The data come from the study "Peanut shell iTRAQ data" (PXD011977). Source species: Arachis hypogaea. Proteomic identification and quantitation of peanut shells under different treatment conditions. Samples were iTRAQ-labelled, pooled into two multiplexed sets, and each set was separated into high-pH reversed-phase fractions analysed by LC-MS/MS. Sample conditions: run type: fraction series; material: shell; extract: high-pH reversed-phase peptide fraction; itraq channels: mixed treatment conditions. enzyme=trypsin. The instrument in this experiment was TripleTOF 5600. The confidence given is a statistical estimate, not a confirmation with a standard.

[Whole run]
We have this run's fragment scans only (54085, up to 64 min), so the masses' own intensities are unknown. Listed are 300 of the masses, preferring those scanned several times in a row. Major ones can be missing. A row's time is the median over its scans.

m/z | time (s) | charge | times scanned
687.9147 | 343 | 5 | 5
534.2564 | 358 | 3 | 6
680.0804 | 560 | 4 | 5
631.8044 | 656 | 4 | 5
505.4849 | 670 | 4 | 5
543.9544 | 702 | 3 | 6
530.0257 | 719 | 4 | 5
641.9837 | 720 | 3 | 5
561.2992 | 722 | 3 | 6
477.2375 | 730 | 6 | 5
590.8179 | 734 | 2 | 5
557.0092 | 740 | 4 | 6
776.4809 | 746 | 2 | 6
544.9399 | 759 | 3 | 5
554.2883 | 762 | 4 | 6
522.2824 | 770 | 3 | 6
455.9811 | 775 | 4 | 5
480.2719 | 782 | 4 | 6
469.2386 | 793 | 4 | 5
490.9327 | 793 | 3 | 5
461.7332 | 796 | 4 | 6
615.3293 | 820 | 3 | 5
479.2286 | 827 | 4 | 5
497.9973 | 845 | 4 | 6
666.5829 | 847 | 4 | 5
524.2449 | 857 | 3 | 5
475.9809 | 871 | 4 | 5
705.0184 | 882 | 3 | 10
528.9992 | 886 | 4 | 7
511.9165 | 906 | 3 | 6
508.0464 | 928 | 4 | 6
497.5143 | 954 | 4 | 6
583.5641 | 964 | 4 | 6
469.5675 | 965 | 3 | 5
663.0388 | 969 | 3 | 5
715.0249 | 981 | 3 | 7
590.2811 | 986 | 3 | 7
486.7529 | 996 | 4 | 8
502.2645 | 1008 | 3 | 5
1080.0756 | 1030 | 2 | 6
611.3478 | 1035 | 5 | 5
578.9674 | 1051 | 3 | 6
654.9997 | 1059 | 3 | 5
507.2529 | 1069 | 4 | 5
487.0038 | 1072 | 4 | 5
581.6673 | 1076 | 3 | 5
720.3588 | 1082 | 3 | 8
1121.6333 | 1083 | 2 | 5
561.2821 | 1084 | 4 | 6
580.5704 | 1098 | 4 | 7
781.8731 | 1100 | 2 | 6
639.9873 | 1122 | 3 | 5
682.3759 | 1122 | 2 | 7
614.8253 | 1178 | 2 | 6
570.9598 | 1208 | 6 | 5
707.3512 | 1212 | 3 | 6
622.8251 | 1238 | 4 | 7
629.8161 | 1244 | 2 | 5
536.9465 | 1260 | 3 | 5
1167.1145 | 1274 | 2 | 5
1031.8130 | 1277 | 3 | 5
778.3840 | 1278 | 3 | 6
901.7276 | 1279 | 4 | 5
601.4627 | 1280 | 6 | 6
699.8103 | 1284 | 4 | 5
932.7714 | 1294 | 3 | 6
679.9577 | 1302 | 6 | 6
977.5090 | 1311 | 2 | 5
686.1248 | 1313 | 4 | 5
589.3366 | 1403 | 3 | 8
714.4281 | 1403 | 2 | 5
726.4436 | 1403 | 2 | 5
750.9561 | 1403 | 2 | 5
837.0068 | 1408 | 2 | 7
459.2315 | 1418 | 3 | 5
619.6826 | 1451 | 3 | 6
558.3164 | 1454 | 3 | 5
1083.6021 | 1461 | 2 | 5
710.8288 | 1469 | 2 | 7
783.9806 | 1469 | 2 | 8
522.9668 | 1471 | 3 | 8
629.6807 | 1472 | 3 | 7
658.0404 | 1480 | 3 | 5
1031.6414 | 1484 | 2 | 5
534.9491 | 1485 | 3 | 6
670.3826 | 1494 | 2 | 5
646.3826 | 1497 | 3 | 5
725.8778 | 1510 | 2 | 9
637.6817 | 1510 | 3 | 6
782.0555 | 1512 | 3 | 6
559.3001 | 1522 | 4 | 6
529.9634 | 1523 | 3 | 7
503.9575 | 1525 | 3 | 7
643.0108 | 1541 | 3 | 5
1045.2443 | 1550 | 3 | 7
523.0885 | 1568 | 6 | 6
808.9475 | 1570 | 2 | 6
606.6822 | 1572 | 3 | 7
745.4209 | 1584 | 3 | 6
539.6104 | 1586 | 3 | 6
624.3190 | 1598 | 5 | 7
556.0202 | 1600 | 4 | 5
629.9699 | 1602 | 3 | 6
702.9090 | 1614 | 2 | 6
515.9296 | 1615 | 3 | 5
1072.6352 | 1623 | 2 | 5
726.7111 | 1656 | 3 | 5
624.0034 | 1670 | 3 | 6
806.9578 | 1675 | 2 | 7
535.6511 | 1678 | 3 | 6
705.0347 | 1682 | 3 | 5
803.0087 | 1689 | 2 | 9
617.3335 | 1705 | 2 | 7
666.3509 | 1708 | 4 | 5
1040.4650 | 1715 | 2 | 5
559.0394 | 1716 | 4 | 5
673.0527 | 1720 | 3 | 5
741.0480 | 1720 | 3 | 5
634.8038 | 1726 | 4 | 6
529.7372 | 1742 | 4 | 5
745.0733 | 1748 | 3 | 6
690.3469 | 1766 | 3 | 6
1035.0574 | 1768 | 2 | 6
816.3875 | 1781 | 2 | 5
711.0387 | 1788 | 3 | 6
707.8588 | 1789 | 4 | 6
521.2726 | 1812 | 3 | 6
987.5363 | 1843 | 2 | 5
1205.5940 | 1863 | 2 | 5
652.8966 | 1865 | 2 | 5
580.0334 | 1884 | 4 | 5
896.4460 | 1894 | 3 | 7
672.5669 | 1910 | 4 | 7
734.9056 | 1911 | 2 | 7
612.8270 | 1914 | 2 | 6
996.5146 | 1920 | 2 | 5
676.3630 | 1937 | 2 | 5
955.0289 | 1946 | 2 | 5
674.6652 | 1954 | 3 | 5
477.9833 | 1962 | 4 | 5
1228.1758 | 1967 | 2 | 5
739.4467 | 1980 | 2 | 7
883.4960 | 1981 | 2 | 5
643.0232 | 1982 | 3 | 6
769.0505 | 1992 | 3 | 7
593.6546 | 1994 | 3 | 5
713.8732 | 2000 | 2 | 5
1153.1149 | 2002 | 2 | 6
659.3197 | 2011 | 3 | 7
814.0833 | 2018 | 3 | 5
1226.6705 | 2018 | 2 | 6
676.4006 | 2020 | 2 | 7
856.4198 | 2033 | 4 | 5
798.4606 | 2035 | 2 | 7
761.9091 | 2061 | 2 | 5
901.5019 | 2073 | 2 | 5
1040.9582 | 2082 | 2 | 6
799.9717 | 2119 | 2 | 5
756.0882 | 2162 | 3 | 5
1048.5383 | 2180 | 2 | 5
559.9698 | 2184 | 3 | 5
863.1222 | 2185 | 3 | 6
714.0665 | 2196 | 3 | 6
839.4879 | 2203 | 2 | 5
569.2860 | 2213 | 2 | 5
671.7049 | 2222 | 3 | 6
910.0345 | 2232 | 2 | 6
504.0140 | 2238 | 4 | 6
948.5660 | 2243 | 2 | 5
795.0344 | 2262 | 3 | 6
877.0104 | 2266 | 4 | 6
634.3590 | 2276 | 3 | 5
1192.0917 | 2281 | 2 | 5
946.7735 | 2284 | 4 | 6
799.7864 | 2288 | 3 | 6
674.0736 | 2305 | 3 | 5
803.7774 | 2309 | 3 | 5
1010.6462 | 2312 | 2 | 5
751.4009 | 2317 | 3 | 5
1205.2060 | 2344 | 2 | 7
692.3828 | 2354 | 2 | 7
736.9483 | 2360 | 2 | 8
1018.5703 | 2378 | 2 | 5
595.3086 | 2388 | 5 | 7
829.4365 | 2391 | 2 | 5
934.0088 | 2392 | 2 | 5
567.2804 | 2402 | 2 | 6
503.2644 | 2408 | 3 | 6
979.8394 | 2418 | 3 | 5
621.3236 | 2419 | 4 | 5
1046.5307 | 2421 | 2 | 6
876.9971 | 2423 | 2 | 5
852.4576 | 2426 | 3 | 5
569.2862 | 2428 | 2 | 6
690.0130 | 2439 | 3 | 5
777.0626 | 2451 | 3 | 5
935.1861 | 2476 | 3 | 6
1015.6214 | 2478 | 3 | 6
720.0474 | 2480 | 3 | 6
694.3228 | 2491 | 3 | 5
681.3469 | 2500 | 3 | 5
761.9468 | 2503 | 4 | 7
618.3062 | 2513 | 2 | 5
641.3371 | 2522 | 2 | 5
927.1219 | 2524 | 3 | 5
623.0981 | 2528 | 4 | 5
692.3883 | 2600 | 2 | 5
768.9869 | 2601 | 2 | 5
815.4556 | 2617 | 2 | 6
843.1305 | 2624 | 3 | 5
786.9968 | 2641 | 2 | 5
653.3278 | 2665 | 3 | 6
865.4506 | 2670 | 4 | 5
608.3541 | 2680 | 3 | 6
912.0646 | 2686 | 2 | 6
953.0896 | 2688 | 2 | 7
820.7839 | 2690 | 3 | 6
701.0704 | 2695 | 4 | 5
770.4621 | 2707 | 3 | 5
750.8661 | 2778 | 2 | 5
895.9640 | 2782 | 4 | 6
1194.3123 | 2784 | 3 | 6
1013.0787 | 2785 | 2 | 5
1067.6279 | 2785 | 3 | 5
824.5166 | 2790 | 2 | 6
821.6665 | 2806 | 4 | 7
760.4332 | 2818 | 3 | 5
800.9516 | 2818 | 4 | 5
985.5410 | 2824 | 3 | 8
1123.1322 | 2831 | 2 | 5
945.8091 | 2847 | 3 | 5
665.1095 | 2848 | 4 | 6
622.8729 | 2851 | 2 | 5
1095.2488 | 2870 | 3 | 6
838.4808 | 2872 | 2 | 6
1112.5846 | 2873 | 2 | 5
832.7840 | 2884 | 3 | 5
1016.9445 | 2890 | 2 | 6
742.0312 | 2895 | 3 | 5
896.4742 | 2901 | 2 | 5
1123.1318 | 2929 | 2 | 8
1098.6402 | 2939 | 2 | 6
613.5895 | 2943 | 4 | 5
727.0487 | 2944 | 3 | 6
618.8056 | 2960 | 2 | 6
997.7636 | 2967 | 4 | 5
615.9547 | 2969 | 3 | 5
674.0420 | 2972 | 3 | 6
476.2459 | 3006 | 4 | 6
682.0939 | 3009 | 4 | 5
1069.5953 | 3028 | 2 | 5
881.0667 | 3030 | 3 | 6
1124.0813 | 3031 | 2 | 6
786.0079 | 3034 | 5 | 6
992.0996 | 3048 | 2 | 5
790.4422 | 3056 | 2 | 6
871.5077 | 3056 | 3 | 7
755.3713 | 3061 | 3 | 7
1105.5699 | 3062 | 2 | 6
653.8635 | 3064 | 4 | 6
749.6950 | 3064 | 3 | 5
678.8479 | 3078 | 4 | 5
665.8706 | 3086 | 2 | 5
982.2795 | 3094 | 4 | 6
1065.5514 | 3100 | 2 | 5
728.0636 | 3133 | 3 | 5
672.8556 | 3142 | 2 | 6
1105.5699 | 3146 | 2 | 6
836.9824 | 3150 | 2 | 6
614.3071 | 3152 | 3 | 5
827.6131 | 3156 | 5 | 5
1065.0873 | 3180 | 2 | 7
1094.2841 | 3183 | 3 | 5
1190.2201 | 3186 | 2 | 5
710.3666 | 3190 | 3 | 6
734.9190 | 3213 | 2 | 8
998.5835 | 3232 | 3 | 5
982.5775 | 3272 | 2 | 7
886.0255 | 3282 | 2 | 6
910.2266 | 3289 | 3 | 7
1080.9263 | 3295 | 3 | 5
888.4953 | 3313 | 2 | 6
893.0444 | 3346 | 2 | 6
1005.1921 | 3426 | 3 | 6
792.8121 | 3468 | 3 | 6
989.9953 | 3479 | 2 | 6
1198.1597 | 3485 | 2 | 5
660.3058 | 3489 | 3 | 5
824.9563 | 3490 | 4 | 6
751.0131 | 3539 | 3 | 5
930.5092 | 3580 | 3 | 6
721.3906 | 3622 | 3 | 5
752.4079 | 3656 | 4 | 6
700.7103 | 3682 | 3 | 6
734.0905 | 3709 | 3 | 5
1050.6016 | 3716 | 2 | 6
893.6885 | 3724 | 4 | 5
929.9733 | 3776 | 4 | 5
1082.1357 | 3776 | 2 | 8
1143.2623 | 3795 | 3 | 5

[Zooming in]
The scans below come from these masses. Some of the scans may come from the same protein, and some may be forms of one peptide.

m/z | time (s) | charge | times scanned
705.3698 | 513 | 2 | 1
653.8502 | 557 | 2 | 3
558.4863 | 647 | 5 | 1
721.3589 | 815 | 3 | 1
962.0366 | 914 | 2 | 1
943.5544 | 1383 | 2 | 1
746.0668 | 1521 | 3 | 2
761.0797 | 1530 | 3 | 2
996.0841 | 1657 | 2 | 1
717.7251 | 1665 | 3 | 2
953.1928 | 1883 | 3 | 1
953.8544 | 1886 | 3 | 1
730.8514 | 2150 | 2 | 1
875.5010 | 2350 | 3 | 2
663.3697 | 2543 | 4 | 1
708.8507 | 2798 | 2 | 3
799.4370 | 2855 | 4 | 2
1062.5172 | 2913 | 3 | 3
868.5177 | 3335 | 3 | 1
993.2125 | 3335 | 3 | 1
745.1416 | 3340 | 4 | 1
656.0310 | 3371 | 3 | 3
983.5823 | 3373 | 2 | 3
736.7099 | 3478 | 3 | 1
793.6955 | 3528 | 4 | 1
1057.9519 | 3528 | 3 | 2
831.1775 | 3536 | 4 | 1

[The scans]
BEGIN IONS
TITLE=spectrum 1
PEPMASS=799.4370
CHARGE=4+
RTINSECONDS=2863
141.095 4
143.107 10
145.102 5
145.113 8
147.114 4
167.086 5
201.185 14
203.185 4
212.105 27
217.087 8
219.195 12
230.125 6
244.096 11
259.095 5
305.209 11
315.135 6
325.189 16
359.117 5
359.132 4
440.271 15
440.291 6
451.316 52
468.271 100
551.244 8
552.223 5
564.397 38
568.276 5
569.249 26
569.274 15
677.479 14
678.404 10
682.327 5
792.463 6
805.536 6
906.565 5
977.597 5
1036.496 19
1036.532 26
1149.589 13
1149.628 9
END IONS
Marked peaks:
451.316 → y1 +K[iTRAQ8plex]
564.397 → y2 +I
677.479 → y3 +L
805.536 → y4 +Q
468.271 → b1 +[iTRAQ8plex]-Y
678.404 → b3 +PL
792.463 → b4 +N
1036.532 → b6 +ED
1149.589 → b7 +L
440.271 → a1
359.117 → NED internal
569.249 → PLNED internal
305.209 → intact tag
Suggested sequence: [iTRAQ8plex]-YPLNEDLLTDTPNINEAATQLIK[iTRAQ8plex], probability 0.90
From: Sulfite reductase [ferredoxin], chloroplastic (Ahy_B03g067018, A0A445A5G2)

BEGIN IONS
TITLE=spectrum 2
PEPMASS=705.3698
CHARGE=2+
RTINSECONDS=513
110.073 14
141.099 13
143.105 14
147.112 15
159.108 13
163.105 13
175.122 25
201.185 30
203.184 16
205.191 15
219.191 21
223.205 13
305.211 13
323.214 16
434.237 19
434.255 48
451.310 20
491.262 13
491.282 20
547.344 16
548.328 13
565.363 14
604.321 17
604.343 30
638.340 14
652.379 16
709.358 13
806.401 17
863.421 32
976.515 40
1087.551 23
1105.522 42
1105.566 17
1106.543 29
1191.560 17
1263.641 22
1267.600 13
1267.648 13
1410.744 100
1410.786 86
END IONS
Marked peaks:
175.122 → y1 +R
604.343 → y5
863.421 → y8 +SGD
976.515 → y9 +L
434.255 → b1 +[iTRAQ8plex]-E
547.344 → b2 +L
Suggested sequence: [iTRAQ8plex]-ELSGDQSLTR, probability 0.90
From: RNA helicase (Ahy_A02g005841, A0A445E8L3)

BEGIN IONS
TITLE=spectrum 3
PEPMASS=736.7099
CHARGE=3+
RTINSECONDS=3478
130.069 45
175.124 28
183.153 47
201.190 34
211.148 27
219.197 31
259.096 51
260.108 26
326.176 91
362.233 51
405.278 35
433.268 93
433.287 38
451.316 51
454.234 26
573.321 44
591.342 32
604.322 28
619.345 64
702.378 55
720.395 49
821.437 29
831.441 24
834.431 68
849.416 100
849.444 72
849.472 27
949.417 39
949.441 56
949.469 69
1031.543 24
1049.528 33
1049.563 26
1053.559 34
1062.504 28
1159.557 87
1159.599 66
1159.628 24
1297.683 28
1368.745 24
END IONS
Marked peaks:
604.322 → y5
834.431 → y7 +VM
949.469 → y8 +D
1159.599 → y10 +PL
362.233 → b1 +[iTRAQ8plex]-G
433.268 → b2 +A
619.345 → b3 +W
720.395 → b4 +T
849.444 → b5 +E
1049.563 → b7 +LS
702.378 → b4-H2O
831.441 → b5-H2O
1031.543 → b7-H2O
405.278 → a2
260.108 → MQ internal
Suggested sequence: [iTRAQ8plex]-GAWTELSPLDVMQMLGR, probability 0.99
From: RNA helicase (Ahy_A02g005841, A0A445E8L3)

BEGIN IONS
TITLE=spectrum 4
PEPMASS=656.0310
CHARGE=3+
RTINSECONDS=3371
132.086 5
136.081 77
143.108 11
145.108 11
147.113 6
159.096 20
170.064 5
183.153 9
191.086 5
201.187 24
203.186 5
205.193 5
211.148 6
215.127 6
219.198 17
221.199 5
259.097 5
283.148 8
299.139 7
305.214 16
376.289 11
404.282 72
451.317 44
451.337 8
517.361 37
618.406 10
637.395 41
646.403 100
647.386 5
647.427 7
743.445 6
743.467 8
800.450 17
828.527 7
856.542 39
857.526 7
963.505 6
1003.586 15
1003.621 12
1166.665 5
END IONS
Marked peaks:
451.317 → y1 +K[iTRAQ8plex]
637.395 → y2 +W
800.450 → y3 +Y
963.505 → y4 +Y
404.282 → b1 +[iTRAQ8plex]-V
517.361 → b2 +L
646.403 → b3 +E
743.467 → b4 +P
856.542 → b5 +L
1003.621 → b6 +F
1166.665 → b7 +Y
376.289 → a1
618.406 → a3
305.214 → intact tag
Suggested sequence: [iTRAQ8plex]-VLEPLFYYWK[iTRAQ8plex], probability 0.99
From: Sulfite reductase [ferredoxin], chloroplastic (Ahy_B03g067018, A0A445A5G2)

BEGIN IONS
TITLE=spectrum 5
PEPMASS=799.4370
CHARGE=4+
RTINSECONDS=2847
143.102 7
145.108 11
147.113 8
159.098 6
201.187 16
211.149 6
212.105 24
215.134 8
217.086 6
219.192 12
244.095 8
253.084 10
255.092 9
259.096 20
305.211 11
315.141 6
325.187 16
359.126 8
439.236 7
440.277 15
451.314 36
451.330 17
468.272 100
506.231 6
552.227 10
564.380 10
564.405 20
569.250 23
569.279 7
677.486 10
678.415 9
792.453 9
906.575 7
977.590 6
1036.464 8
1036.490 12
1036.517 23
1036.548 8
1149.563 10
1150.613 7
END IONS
Same precursor as scan 1 and at about the same time. Shared peaks include that scan's b1, b3, b4, b6, y1, y2 and y3.
Marked peaks:
451.314 → y1 +K[iTRAQ8plex]
564.405 → y2 +I
677.486 → y3 +L
906.575 → y5 +TQ
468.272 → b1 +[iTRAQ8plex]-Y
678.415 → b3 +PL
792.453 → b4 +N
1036.517 → b6 +ED
440.277 → a1
325.187 → PLN internal
569.250 → PLNED internal
305.211 → intact tag
Suggested sequence: [iTRAQ8plex]-YPLNEDLLTDTPNINEAATQLIK[iTRAQ8plex], probability 0.90
From: Sulfite reductase [ferredoxin], chloroplastic (Ahy_B03g067018, A0A445A5G2)

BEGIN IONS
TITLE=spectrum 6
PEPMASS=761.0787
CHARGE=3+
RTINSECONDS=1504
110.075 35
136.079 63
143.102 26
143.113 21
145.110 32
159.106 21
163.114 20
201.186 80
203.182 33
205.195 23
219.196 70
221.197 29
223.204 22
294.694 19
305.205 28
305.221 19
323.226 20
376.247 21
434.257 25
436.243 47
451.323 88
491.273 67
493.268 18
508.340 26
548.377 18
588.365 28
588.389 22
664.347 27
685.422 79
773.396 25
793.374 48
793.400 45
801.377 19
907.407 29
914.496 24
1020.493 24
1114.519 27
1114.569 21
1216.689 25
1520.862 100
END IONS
Marked peaks:
451.323 → y1 +K[iTRAQ8plex]
588.365 → y2 +H
294.694 → y2++
685.422 → y3 +P
436.243 → b1 +[iTRAQ8plex]-M
664.347 → b3 +VE
793.400 → b4 +E
1114.519 → b7 +YTG
914.496 → y13-H2O++
Suggested sequence: [iTRAQ8plex]-MVEEYTGLQIQPHK[iTRAQ8plex], probability 0.45 / [iTRAQ8plex]-MVEEYTGLQLQPHK[iTRAQ8plex], probability 0.45
From: 2-isopropylmalate synthase (Ahy_B09g099473, A0A444XTV0)

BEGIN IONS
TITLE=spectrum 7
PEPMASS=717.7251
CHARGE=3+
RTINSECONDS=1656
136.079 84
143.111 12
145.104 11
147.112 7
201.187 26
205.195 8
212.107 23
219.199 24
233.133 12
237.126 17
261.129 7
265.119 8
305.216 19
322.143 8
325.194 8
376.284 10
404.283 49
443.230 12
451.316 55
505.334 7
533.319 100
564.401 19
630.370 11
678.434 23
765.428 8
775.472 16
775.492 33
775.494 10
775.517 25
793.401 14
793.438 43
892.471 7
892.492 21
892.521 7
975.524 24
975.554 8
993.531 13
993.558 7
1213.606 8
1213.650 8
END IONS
Marked peaks:
451.316 → y1 +K[iTRAQ8plex]
564.401 → y2 +L
678.434 → y3 +N
775.494 → y4 +P
404.283 → b1 +[iTRAQ8plex]-V
533.319 → b2 +E
630.370 → b3 +P
793.438 → b4 +Y
892.521 → b5 +V
993.558 → b6 +T
1213.650 → b8 +YG
975.554 → b6-H2O
376.284 → a1
505.334 → a2
265.119 → TY internal
Suggested sequence: [iTRAQ8plex]-VEPYVTYGYPNLK[iTRAQ8plex], probability 0.99
From: 60S ribosomal protein (Ahy_B06g086064, A0A444YWM5)

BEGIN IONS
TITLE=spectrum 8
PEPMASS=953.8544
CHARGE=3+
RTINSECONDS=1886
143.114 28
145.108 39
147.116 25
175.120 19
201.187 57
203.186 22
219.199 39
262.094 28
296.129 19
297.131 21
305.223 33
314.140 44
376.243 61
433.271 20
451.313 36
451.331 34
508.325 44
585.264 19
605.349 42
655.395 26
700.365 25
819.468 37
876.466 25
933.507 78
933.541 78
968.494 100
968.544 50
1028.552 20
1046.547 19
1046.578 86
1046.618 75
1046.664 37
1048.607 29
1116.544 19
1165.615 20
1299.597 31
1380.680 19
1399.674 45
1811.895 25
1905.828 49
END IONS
Marked peaks:
451.313 → y1 +K[iTRAQ8plex]
968.544 → y6
700.365 → y10++
1811.895 → y14
376.243 → b1 +[iTRAQ8plex]-A
433.271 → b2 +G
605.349 → b4 +AT
933.541 → b7 +TLN
1046.618 → b8 +I
1165.615 → y8-CH4SO
Suggested sequence: [iTRAQ8plex]-AGATTLNIPDTVGINM[Oxidation]PSEFGK[iTRAQ8plex] via the M+2 peak, probability 0.60 / [iTRAQ8plex]-AGATTLNIPDTVGIN[Deamidated]M[Oxidation]PSEFGK[iTRAQ8plex] via the M+1 peak, probability 0.05
From: 2-isopropylmalate synthase (Ahy_B09g099473, A0A444XTV0), if the peptide is right

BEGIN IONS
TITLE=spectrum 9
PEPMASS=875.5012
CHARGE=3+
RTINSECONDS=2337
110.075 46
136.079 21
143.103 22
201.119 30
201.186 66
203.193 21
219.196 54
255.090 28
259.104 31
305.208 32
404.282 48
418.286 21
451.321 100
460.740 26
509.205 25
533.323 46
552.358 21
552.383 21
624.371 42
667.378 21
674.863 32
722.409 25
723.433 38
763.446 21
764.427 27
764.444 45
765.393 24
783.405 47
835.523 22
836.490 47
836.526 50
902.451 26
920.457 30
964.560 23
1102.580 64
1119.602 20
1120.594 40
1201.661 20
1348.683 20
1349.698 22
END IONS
Marked peaks:
451.321 → y1 +K[iTRAQ8plex]
835.523 → y5
533.323 → b2 +[iTRAQ8plex]-LD
783.405 → b4 +YS
460.740 → b5++ +H
1120.594 → b7 +VT
1348.683 → b9 +VE
674.863 → b9++
765.393 → b4-H2O
902.451 → b5-H2O
1102.580 → b7-H2O
1201.661 → b8-H2O
136.079 → imm. Y
1349.698 → b9 13C
Suggested sequence: [iTRAQ8plex]-LDYSHVTVELQTVDGLVK[iTRAQ8plex], probability 0.90
From: Carbohydrate-binding-like fold protein (Ahy_B06g080698, A0A444YIW5)

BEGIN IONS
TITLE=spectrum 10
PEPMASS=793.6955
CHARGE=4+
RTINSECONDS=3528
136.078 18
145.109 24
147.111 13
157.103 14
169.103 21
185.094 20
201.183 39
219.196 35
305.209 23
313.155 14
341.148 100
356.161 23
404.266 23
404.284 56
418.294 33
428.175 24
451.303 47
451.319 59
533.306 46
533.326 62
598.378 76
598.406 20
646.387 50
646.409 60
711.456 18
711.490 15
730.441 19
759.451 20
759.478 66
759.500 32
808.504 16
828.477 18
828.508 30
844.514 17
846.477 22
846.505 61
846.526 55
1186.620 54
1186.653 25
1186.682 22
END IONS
Marked peaks:
451.319 → y1 +K[iTRAQ8plex]
598.378 → y2 +F
404.284 → b1 +[iTRAQ8plex]-V
533.326 → b2 +E
646.409 → b3 +L
759.500 → b4 +L
846.526 → b5 +S
1186.653 → b9
828.508 → b5-H2O
341.148 → PAGD internal
136.078 → imm. Y
Suggested sequence: [iTRAQ8plex]-VELLSPAGDVVSAVLTSPSGNYLFK[iTRAQ8plex], probability 0.90
From: Carbohydrate-binding-like fold protein (Ahy_B06g080698, A0A444YIW5)

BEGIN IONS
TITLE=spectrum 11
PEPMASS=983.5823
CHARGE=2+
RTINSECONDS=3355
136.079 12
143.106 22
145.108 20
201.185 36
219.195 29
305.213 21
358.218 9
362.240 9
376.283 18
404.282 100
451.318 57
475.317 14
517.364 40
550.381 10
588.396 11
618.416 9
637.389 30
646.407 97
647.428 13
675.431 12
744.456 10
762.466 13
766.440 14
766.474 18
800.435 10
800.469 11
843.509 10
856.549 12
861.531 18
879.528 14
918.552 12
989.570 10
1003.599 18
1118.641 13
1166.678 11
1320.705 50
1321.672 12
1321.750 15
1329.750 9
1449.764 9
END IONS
The same neutral mass as scan 4, in a different charge state and at about the same time. The peaks in common include scan 4's b1, b2, b3, b5, b6, b7, y1 and y2.
Marked peaks:
451.318 → y1 +K[iTRAQ8plex]
637.389 → y2 +W
800.469 → y3 +Y
1320.705 → y7
1449.764 → y8 +E
404.282 → b1 +[iTRAQ8plex]-V
517.364 → b2 +L
646.407 → b3 +E
856.549 → b5 +PL
1003.599 → b6 +F
1166.678 → b7 +Y
1329.750 → b8 +Y
376.283 → a1
618.416 → a3
305.213 → intact tag
Suggested sequence: [iTRAQ8plex]-VLEPLFYYWK[iTRAQ8plex], probability 0.99
From: Sulfite reductase [ferredoxin], chloroplastic (Ahy_B03g067018, A0A445A5G2)

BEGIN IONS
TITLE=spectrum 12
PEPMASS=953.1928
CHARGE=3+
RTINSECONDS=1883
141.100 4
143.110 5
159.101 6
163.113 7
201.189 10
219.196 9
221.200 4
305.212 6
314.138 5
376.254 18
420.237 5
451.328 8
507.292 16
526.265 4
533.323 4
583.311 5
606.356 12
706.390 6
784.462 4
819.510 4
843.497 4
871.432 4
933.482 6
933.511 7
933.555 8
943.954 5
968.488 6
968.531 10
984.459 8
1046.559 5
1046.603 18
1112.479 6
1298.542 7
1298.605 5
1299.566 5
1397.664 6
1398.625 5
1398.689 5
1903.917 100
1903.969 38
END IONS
Marked peaks:
784.462 → y4
968.531 → y6 +PS
376.254 → b1 +[iTRAQ8plex]-A
706.390 → b5
1046.603 → b8 +LNI
305.212 → intact tag
Suggested sequence: [iTRAQ8plex]-AGATTLNIPDTVGINM[Oxidation]PSEFGK[iTRAQ8plex], probability 0.60
From: 2-isopropylmalate synthase (Ahy_B09g099473, A0A444XTV0), if the peptide is right

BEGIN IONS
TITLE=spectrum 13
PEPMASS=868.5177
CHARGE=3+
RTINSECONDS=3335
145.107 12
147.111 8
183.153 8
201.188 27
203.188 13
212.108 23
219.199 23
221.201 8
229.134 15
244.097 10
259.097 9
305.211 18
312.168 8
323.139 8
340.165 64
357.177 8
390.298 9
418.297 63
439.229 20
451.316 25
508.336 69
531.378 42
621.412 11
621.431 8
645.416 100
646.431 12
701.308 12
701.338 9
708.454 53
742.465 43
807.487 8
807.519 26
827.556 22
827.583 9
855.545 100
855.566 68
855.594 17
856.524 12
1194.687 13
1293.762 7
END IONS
Marked peaks:
451.316 → y1 +K[iTRAQ8plex]
508.336 → y2 +G
621.431 → y3 +I
708.454 → y4 +S
807.519 → y5 +V
418.297 → b1 +[iTRAQ8plex]-L
531.378 → b2 +L
645.416 → b3 +N
742.465 → b4 +P
855.566 → b5 +I
1293.762 → b9
390.298 → a1
357.177 → DQL internal
439.229 → PNQV internal
305.211 → intact tag
Suggested sequence: [iTRAQ8plex]-LLNPIPNQVFDQLVSIGK[iTRAQ8plex], probability 0.99
From: RNA helicase (Ahy_A02g005841, A0A445E8L3)

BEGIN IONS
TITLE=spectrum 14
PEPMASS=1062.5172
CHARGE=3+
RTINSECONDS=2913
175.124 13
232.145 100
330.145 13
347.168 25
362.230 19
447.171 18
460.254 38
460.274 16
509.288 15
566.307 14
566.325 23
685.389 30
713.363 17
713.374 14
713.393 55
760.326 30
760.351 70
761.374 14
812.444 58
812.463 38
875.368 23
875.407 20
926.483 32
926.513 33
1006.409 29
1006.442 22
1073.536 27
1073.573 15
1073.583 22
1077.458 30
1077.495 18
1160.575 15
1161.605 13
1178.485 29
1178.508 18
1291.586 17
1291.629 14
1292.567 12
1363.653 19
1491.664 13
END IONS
Marked peaks:
761.374 → y7
875.407 → y24+++
1161.605 → b9
Suggested sequence: [iTRAQ8plex]-SAPANPFGDAFSGPEM[Oxidation]WARLTADPTTR via the M+2 peak, probability 0.45 / [iTRAQ8plex]-SAPAN[Deamidated]PFGDAFSGPEM[Oxidation]WARLTADPTTR via the M+1 peak, probability 0.10
From: STI1 domain-containing protein (Ahy_A05g025844, A0A445D9P5), if the peptide is right

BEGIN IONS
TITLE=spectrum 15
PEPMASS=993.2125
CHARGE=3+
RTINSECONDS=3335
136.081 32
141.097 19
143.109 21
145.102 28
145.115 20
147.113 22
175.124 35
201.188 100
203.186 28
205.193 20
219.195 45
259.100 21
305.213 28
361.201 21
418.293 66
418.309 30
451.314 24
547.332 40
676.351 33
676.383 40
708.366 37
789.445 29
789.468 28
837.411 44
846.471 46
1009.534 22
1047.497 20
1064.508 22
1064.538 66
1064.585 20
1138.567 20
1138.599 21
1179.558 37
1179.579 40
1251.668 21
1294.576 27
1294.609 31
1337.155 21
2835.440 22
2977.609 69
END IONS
Marked peaks:
361.201 → y2 +WR
708.366 → y5 +SLF
837.411 → y6 +E
1064.538 → y8 +QV
1179.579 → y9 +D
1294.609 → y10 +D
418.293 → b1 +[iTRAQ8plex]-L
547.332 → b2 +E
676.383 → b3 +E
789.468 → b4 +L
846.471 → b5 +G
1009.534 → b6 +Y
1138.599 → b7 +E
1251.668 → b8 +L
1047.497 → y8-NH3
Suggested sequence: [iTRAQ8plex]-LEELGYELK[iTRAQ8plex]DDQVESLFWR, probability 0.99
From: a variant or close relative of 2-isopropylmalate synthase (Ahy_B09g099473, A0A444XTV0)

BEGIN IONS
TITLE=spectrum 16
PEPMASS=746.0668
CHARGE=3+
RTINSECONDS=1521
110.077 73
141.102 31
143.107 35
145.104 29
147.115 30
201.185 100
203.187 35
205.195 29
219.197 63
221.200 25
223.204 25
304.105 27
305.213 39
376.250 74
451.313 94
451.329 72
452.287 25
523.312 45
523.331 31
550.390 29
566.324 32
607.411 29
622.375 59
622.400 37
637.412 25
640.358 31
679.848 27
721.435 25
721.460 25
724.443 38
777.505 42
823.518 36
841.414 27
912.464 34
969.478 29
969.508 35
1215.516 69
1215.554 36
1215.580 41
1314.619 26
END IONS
Marked peaks:
451.313 → y1 +K[iTRAQ8plex]
550.390 → y2 +V
637.412 → y3 +S
724.443 → y4 +S
823.518 → y5 +V
640.358 → b3 +[iTRAQ8plex]-TFS
841.414 → b6 +GSG
912.464 → b7 +A
969.478 → b8 +G
1215.554 → b10 +MD
1314.619 → b11 +V
Suggested sequence: [iTRAQ8plex]-TFSGSGAGMDVVVSSVK[iTRAQ8plex], probability 0.99
From: 2-isopropylmalate synthase (Ahy_B09g099473, A0A444XTV0)

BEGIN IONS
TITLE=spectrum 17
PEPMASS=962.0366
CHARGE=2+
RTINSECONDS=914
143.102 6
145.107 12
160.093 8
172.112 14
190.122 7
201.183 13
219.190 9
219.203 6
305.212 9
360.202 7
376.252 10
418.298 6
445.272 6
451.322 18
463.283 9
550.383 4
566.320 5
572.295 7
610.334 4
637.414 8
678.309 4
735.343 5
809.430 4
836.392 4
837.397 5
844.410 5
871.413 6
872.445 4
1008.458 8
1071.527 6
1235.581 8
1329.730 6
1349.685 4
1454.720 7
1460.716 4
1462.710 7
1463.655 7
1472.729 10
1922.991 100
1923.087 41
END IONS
Marked peaks:
451.322 → y1 +K[iTRAQ8plex]
550.383 → y2 +V
637.414 → y3 +S
1329.730 → y10
376.252 → b1 +[iTRAQ8plex]-A
463.283 → b2 +S
871.413 → b6
1071.527 → b8 +IS
1472.729 → b12
445.272 → b2-H2O
1454.720 → b12-H2O
566.320 → a3
305.212 → intact tag
Suggested sequence: [iTRAQ8plex]-ASMGGYISSQSVK[iTRAQ8plex], probability 0.99
From: proteasome endopeptidase complex (Ahy_A08g041240, A0A445C227)

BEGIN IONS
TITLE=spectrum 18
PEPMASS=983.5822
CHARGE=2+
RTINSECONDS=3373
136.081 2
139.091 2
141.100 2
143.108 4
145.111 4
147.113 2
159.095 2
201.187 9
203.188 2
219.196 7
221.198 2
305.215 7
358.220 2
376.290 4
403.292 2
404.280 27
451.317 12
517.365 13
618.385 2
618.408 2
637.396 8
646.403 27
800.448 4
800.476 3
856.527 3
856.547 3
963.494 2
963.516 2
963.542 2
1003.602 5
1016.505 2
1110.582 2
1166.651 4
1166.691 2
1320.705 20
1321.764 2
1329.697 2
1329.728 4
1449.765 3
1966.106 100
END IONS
The same precursor as scan 11 and at about the same time. Shared peaks include that scan's b5, b6, b7, b8, y1, y2, y7 and y8.
Marked peaks:
451.317 → y1 +K[iTRAQ8plex]
637.396 → y2 +W
800.448 → y3 +Y
963.516 → y4 +Y
1110.582 → y5 +F
1320.705 → y7 +PL
1449.765 → y8 +E
404.280 → b1 +[iTRAQ8plex]-V
517.365 → b2 +L
646.403 → b3 +E
856.547 → b5 +PL
1003.602 → b6 +F
1166.691 → b7 +Y
1329.728 → b8 +Y
376.290 → a1
618.408 → a3
1966.106 → precursor
Suggested sequence: [iTRAQ8plex]-VLEPLFYYWK[iTRAQ8plex], probability 0.99
From: Sulfite reductase [ferredoxin], chloroplastic (Ahy_B03g067018, A0A445A5G2)

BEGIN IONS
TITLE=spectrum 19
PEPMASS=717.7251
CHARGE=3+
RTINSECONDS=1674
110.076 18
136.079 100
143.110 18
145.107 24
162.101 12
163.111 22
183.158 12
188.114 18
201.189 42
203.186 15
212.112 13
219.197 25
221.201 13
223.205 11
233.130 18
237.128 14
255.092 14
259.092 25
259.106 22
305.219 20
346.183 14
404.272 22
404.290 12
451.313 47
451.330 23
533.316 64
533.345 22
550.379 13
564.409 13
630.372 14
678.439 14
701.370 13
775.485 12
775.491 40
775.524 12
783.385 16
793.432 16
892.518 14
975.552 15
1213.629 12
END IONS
The same precursor as scan 7 and at about the same time. Recurring here: scan 7's b1, b2, b3, b4, b8, y1, y3 and y4.
Marked peaks:
451.313 → y1 +K[iTRAQ8plex]
678.439 → y3 +NL
775.491 → y4 +P
404.272 → b1 +[iTRAQ8plex]-V
533.316 → b2 +E
630.372 → b3 +P
793.432 → b4 +Y
1213.629 → b8
Suggested sequence: [iTRAQ8plex]-VEPYVTYGYPNLK[iTRAQ8plex], probability 0.99
From: 60S ribosomal protein (Ahy_B06g086064, A0A444YWM5)

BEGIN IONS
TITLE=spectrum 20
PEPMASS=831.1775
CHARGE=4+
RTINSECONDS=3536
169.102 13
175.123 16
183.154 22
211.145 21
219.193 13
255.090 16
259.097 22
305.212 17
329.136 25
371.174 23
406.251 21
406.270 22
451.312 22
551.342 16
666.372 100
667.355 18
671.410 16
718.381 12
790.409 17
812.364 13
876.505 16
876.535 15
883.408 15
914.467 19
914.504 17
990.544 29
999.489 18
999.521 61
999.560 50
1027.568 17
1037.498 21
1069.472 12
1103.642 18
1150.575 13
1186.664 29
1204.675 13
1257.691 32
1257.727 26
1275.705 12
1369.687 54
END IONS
Marked peaks:
718.381 → y6
999.560 → y9 +PLA
1369.687 → y12 +PLC[Carbamidomethyl]
551.342 → b2 +[iTRAQ8plex]-FV
666.372 → b3 +D
876.505 → b5 +PL
990.544 → b6 +N
1103.642 → b7 +L
1204.675 → b8 +T
1275.705 → b9 +A
1186.664 → b8-H2O
1257.727 → b9-H2O
371.174 → PLC[Carbamidomethyl] internal
305.212 → intact tag
Suggested sequence: [iTRAQ8plex]-FVDPLNLTAMAC[Carbamidomethyl]PAFPLC[Carbamidomethyl]PLAITEAER, probability 0.90
From: Sulfite reductase [ferredoxin], chloroplastic (Ahy_B03g067018, A0A445A5G2)

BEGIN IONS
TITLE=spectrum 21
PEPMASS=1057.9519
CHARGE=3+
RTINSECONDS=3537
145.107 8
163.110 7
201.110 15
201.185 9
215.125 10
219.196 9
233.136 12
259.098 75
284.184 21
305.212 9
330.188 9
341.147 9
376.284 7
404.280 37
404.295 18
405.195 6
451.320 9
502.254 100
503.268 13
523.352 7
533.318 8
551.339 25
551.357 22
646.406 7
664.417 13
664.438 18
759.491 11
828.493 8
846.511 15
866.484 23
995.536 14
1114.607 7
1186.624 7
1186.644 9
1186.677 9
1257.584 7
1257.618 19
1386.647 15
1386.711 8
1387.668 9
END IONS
Same neutral mass as scan 10, at another charge and at about the same time. Shared peaks include scan 10's b1, b2, b3, b4, b5, b9 and y1.
Marked peaks:
451.320 → y1 +K[iTRAQ8plex]
404.280 → b1 +[iTRAQ8plex]-V
533.318 → b2 +E
646.406 → b3 +L
759.491 → b4 +L
846.511 → b5 +S
1186.677 → b9
1114.607 → y7-H2O
376.284 → a1
305.212 → intact tag
Suggested sequence: [iTRAQ8plex]-VELLSPAGDVVSAVLTSPSGNYLFK[iTRAQ8plex], probability 0.90
From: Carbohydrate-binding-like fold protein (Ahy_B06g080698, A0A444YIW5)

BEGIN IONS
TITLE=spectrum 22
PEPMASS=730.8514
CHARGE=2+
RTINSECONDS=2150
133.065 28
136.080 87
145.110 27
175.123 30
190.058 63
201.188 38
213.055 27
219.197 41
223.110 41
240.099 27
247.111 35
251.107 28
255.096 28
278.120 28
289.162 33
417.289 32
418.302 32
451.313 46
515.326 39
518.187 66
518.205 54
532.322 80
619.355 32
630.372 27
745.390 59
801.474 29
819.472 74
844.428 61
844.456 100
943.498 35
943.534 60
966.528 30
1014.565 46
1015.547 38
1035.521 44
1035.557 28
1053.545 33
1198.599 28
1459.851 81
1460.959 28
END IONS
Marked peaks:
289.162 → y2 +NR
515.326 → y4 +II
745.390 → y6 +DD
844.456 → y7 +V
943.534 → y8 +V
1014.565 → y9 +A
518.187 → b4
255.096 → b2-CH4SO
Suggested sequence: [Acetyl]-M[Oxidation]EQAVVDDIINR, probability 0.99
From: Serine/threonine-protein phosphatase (DS421_19g654240, A0A6B9V7B2)

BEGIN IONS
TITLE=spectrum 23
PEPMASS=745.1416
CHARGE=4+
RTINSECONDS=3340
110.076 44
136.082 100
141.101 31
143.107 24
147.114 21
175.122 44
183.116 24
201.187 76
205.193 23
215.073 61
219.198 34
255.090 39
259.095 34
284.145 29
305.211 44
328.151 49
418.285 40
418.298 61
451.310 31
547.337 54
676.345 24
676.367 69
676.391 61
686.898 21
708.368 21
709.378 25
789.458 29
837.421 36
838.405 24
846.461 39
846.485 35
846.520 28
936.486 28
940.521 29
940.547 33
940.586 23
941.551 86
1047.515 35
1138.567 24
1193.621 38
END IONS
The same neutral mass as scan 15, at another charge and at about the same time. Shared peaks include that scan's b1, b2, b3, b4, b5 and y6.
Marked peaks:
175.122 → y1 +R
837.421 → y6
936.486 → y7 +V
418.298 → b1 +[iTRAQ8plex]-L
547.337 → b2 +E
676.391 → b3 +E
789.458 → b4 +L
846.485 → b5 +G
1047.515 → y8-NH3
305.211 → intact tag
Suggested sequence: [iTRAQ8plex]-LEELGYELK[iTRAQ8plex]DDQVESLFWR, probability 0.90
From: a variant or close relative of 2-isopropylmalate synthase (Ahy_B09g099473, A0A444XTV0)

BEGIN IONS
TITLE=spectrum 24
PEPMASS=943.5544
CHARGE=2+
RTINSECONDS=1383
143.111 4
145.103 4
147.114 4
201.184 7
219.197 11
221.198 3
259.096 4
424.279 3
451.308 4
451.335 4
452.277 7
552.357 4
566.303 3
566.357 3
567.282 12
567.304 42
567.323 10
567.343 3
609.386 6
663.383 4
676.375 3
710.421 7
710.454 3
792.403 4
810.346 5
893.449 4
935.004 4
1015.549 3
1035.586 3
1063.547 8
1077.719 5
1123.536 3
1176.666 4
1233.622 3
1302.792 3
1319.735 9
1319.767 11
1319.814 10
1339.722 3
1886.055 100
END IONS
Marked peaks:
451.308 → y1 +K[iTRAQ8plex]
552.357 → y2 +T
609.386 → y3 +G
710.421 → y4 +T
1319.767 → y10
452.277 → b1 +[iTRAQ8plex]-F
567.304 → b2 +D
792.403 → b4 +PQ
893.449 → b5 +T
1063.547 → b7 +GL
1176.666 → b8 +L
424.279 → a1
Suggested sequence: [iTRAQ8plex]-FDPQTGLLTGTK[iTRAQ8plex], probability 0.90
From: UDP-N-acetylglucosamine--dolichyl-phosphate N-acetylglucosaminephosphotransferase (Ahy_A03g015517, A0A445E0S2)

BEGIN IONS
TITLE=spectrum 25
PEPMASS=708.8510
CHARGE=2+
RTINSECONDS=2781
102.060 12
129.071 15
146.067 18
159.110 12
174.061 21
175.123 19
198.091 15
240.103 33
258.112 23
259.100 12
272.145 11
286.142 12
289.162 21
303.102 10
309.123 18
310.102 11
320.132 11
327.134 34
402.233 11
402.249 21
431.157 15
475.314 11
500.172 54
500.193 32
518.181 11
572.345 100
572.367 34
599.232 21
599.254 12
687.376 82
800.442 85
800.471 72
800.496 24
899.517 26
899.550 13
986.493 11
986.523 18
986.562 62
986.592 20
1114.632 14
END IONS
Marked peaks:
289.162 → y2 +NR
402.249 → y3 +I
572.345 → y5 +GI
687.376 → y6 +D
800.471 → y7 +L
899.517 → y8 +V
986.562 → y9 +S
1114.632 → y10 +Q
174.061 → b1 +[Acetyl]-M
303.102 → b2 +E
431.157 → b3 +Q
500.172 → b4-H2O
599.254 → b5-H2O
286.142 → LDG internal
Suggested sequence: [Acetyl]-MEQSVLDGIINR, probability 0.99
From: a variant or close relative of Serine/threonine-protein phosphatase (DS421_19g654240, A0A6B9V7B2)

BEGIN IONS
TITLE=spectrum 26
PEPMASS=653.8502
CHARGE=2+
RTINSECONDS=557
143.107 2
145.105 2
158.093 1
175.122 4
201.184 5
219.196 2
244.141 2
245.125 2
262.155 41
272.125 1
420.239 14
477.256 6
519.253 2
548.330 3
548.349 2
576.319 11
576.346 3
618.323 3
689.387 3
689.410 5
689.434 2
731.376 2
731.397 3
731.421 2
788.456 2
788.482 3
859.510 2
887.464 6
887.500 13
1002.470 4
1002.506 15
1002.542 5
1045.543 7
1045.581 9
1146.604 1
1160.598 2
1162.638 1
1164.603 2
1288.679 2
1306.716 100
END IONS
Marked peaks:
262.155 → y2 +SR
519.253 → y5 +AAD
618.323 → y6 +V
731.397 → y7 +I
887.500 → y9 +GV
420.239 → b1 +[iTRAQ8plex]-D
477.256 → b2 +G
576.319 → b3 +V
689.410 → b4 +I
788.482 → b5 +V
859.510 → b6 +A
1045.581 → b8 +AD
158.093 → y1-NH3
244.141 → y2-H2O
245.125 → y2-NH3
548.330 → a3
Suggested sequence: [iTRAQ8plex]-DGVIVAADSR, probability 0.99
From: proteasome endopeptidase complex (Ahy_A08g041240, A0A445C227)

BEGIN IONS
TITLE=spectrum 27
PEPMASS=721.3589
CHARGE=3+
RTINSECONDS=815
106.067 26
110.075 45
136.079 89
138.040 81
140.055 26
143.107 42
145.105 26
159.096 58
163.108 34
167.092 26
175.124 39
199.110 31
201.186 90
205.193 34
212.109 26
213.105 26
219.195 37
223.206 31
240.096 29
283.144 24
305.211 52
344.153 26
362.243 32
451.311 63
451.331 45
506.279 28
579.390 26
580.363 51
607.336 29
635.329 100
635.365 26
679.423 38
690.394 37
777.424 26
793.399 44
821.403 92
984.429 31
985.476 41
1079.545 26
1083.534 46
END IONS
Marked peaks:
451.311 → y1 +K[iTRAQ8plex]
1079.545 → y6
506.279 → b3 +[iTRAQ8plex]-GSG
635.329 → b4 +E
821.403 → b5 +W
1083.534 → b7 +YV
690.394 → y3-NH3
793.399 → a5
136.079 → imm. Y
305.211 → intact tag
Suggested sequence: [iTRAQ8plex]-GSGEWYVDEQQQK[iTRAQ8plex], probability 0.90
From: Exosome complex exonuclease RRP44 homolog A (Ahy_B10g100357, A0A444WWE1)

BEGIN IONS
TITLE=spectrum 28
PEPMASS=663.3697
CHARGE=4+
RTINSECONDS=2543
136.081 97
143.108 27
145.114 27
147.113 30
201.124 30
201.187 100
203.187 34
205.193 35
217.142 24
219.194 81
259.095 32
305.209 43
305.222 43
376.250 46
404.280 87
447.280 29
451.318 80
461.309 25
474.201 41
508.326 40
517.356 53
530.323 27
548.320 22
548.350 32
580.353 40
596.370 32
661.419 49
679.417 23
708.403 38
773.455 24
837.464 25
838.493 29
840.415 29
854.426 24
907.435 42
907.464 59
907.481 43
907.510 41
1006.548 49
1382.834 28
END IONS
Marked peaks:
451.318 → y1 +K[iTRAQ8plex]
837.464 → y5
1382.834 → y7 +K[iTRAQ8plex]I
773.455 → y8++ +Y
404.280 → b1 +[iTRAQ8plex]-V
517.356 → b2 +L
661.419 → b4 +SG
907.481 → b6 +MD
1006.548 → b7 +V
838.493 → YK[iTRAQ8plex]IE internal
305.209 → intact tag
Suggested sequence: [iTRAQ8plex]-VLSGMDVVYK[iTRAQ8plex]IEAEGK[iTRAQ8plex], probability 0.98
From: Peptidyl-prolyl cis-trans isomerase (Ahy_A01g004413, A0A445EW07)

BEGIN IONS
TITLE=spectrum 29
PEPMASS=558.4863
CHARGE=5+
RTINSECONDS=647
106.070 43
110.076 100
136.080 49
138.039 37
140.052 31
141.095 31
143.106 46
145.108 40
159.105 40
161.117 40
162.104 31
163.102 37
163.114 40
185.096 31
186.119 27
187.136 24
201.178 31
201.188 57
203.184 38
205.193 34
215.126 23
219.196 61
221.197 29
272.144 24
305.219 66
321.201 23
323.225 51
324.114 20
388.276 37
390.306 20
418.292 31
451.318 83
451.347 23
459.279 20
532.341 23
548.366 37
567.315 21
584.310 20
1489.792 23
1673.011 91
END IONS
Marked peaks: nothing assigned
Suggested sequence: none found

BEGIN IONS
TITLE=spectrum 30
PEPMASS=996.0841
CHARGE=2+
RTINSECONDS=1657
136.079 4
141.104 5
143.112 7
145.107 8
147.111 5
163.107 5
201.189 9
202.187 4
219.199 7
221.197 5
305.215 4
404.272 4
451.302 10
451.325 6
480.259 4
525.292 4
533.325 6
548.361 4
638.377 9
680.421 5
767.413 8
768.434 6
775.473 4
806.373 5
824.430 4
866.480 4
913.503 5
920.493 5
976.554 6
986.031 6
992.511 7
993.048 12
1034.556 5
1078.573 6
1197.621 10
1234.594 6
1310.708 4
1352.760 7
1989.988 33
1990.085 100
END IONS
Marked peaks:
451.325 → y1 +K[iTRAQ8plex]
680.421 → y3 +TQ
1352.760 → y9
525.292 → b2 +[iTRAQ8plex]-YG
638.377 → b3 +I
767.413 → b4 +E
824.430 → b5 +G
1034.556 → b7 +PI
1197.621 → b8 +Y
1310.708 → b9 +L
136.079 → imm. Y
Suggested sequence: [iTRAQ8plex]-YGIEGPIYLTQK[iTRAQ8plex] via the M+1 peak, probability 0.80
From: Exosome complex exonuclease RRP44 homolog A (Ahy_B10g100357, A0A444WWE1), if the peptide is right

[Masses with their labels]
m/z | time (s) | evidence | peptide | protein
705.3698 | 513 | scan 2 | [iTRAQ8plex]-ELSGDQSLTR | RNA helicase (A0A445E8L3)
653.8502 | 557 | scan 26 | [iTRAQ8plex]-DGVIVAADSR | proteasome endopeptidase complex (A0A445C227)
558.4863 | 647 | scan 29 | not assigned | -
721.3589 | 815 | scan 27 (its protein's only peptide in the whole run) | [iTRAQ8plex]-GSGEWYVDEQQQK[iTRAQ8plex] | Exosome complex exonuclease RRP44 homolog A (A0A444WWE1) (rests on one peptide)
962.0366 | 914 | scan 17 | [iTRAQ8plex]-ASMGGYISSQSVK[iTRAQ8plex] | proteasome endopeptidase complex (A0A445C227)
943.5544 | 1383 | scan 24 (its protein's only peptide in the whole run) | [iTRAQ8plex]-FDPQTGLLTGTK[iTRAQ8plex] | UDP-N-acetylglucosamine--dolichyl-phosphate N-acetylglucosaminephosphotransferase (A0A445E0S2) (rests on one peptide)
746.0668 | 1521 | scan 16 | [iTRAQ8plex]-TFSGSGAGMDVVVSSVK[iTRAQ8plex] | 2-isopropylmalate synthase (A0A444XTV0)
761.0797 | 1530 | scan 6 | [iTRAQ8plex]-MVEEYTGLQIQPHK[iTRAQ8plex] (I or L uncertain) | 2-isopropylmalate synthase (A0A444XTV0)
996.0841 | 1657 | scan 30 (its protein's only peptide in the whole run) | [iTRAQ8plex]-YGIEGPIYLTQK[iTRAQ8plex] via the M+1 peak (uncertain) | Exosome complex exonuclease RRP44 homolog A (A0A444WWE1), if the peptide is right (rests on one peptide)
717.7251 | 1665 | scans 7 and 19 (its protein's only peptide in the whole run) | [iTRAQ8plex]-VEPYVTYGYPNLK[iTRAQ8plex] | 60S ribosomal protein (A0A444YWM5) (rests on one peptide)
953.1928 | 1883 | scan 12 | [iTRAQ8plex]-AGATTLNIPDTVGINM[Oxidation]PSEFGK[iTRAQ8plex] (uncertain) | 2-isopropylmalate synthase (A0A444XTV0), if the peptide is right
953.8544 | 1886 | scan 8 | [iTRAQ8plex]-AGATTLNIPDTVGINM[Oxidation]PSEFGK[iTRAQ8plex] via the M+2 peak (uncertain) | 2-isopropylmalate synthase (A0A444XTV0), if the peptide is right
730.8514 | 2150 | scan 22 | [Acetyl]-M[Oxidation]EQAVVDDIINR | Serine/threonine-protein phosphatase (A0A6B9V7B2)
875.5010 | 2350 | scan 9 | [iTRAQ8plex]-LDYSHVTVELQTVDGLVK[iTRAQ8plex] | Carbohydrate-binding-like fold protein (A0A444YIW5)
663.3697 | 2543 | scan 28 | [iTRAQ8plex]-VLSGMDVVYK[iTRAQ8plex]IEAEGK[iTRAQ8plex] | Peptidyl-prolyl cis-trans isomerase (A0A445EW07)
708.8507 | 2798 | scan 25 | [Acetyl]-MEQSVLDGIINR | a variant or close relative of Serine/threonine-protein phosphatase (A0A6B9V7B2)
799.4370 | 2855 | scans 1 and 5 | [iTRAQ8plex]-YPLNEDLLTDTPNINEAATQLIK[iTRAQ8plex] | Sulfite reductase [ferredoxin], chloroplastic (A0A445A5G2)
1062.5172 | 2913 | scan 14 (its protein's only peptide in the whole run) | [iTRAQ8plex]-SAPANPFGDAFSGPEM[Oxidation]WARLTADPTTR via the M+2 peak (only a guess) | STI1 domain-containing protein (A0A445D9P5), if the peptide is right (rests on one peptide)
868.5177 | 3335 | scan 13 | [iTRAQ8plex]-LLNPIPNQVFDQLVSIGK[iTRAQ8plex] | RNA helicase (A0A445E8L3)
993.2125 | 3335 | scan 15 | [iTRAQ8plex]-LEELGYELK[iTRAQ8plex]DDQVESLFWR | a variant or close relative of 2-isopropylmalate synthase (A0A444XTV0)
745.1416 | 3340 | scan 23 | [iTRAQ8plex]-LEELGYELK[iTRAQ8plex]DDQVESLFWR | a variant or close relative of 2-isopropylmalate synthase (A0A444XTV0)
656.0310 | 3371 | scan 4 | [iTRAQ8plex]-VLEPLFYYWK[iTRAQ8plex] | Sulfite reductase [ferredoxin], chloroplastic (A0A445A5G2)
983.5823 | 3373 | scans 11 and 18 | [iTRAQ8plex]-VLEPLFYYWK[iTRAQ8plex] | Sulfite reductase [ferredoxin], chloroplastic (A0A445A5G2)
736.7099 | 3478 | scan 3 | [iTRAQ8plex]-GAWTELSPLDVMQMLGR | RNA helicase (A0A445E8L3)
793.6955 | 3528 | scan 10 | [iTRAQ8plex]-VELLSPAGDVVSAVLTSPSGNYLFK[iTRAQ8plex] | Carbohydrate-binding-like fold protein (A0A444YIW5)
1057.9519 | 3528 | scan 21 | [iTRAQ8plex]-VELLSPAGDVVSAVLTSPSGNYLFK[iTRAQ8plex] | Carbohydrate-binding-like fold protein (A0A444YIW5)
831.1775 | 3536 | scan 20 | [iTRAQ8plex]-FVDPLNLTAMAC[Carbamidomethyl]PAFPLC[Carbamidomethyl]PLAITEAER | Sulfite reductase [ferredoxin], chloroplastic (A0A445A5G2)

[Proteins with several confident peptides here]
- Scans 1, 4, 5, 11, 18 and 20: 3 peptides of Sulfite reductase [ferredoxin], chloroplastic (Ahy_B03g067018, A0A445A5G2). These scans cover residues 84-106, 487-513 and 595-604 of its 688 residues.
- Scans 2, 3 and 13: 3 peptides of RNA helicase (Ahy_A02g005841, A0A445E8L3). These scans cover residues 170-187, 602-611 and 873-889 of its 2252 residues.
- Scans 6, 15, 16 and 23: 3 peptides of 2-isopropylmalate synthase (Ahy_B09g099473, A0A444XTV0) or of its close relatives. Scans 8 and 12 may belong here too.
- Scans 9, 10 and 21: 2 peptides of Carbohydrate-binding-like fold protein (Ahy_B06g080698, A0A444YIW5). These scans cover residues 50-67 and 154-178 of its 1193 residues.
- Scans 17 and 26: 2 peptides of proteasome endopeptidase complex (Ahy_A08g041240, A0A445C227). These scans cover residues 887-909 of its 1094 residues.
- Scans 22 and 25: 2 peptides of Serine/threonine-protein phosphatase (DS421_19g654240, A0A6B9V7B2) or of its close relatives.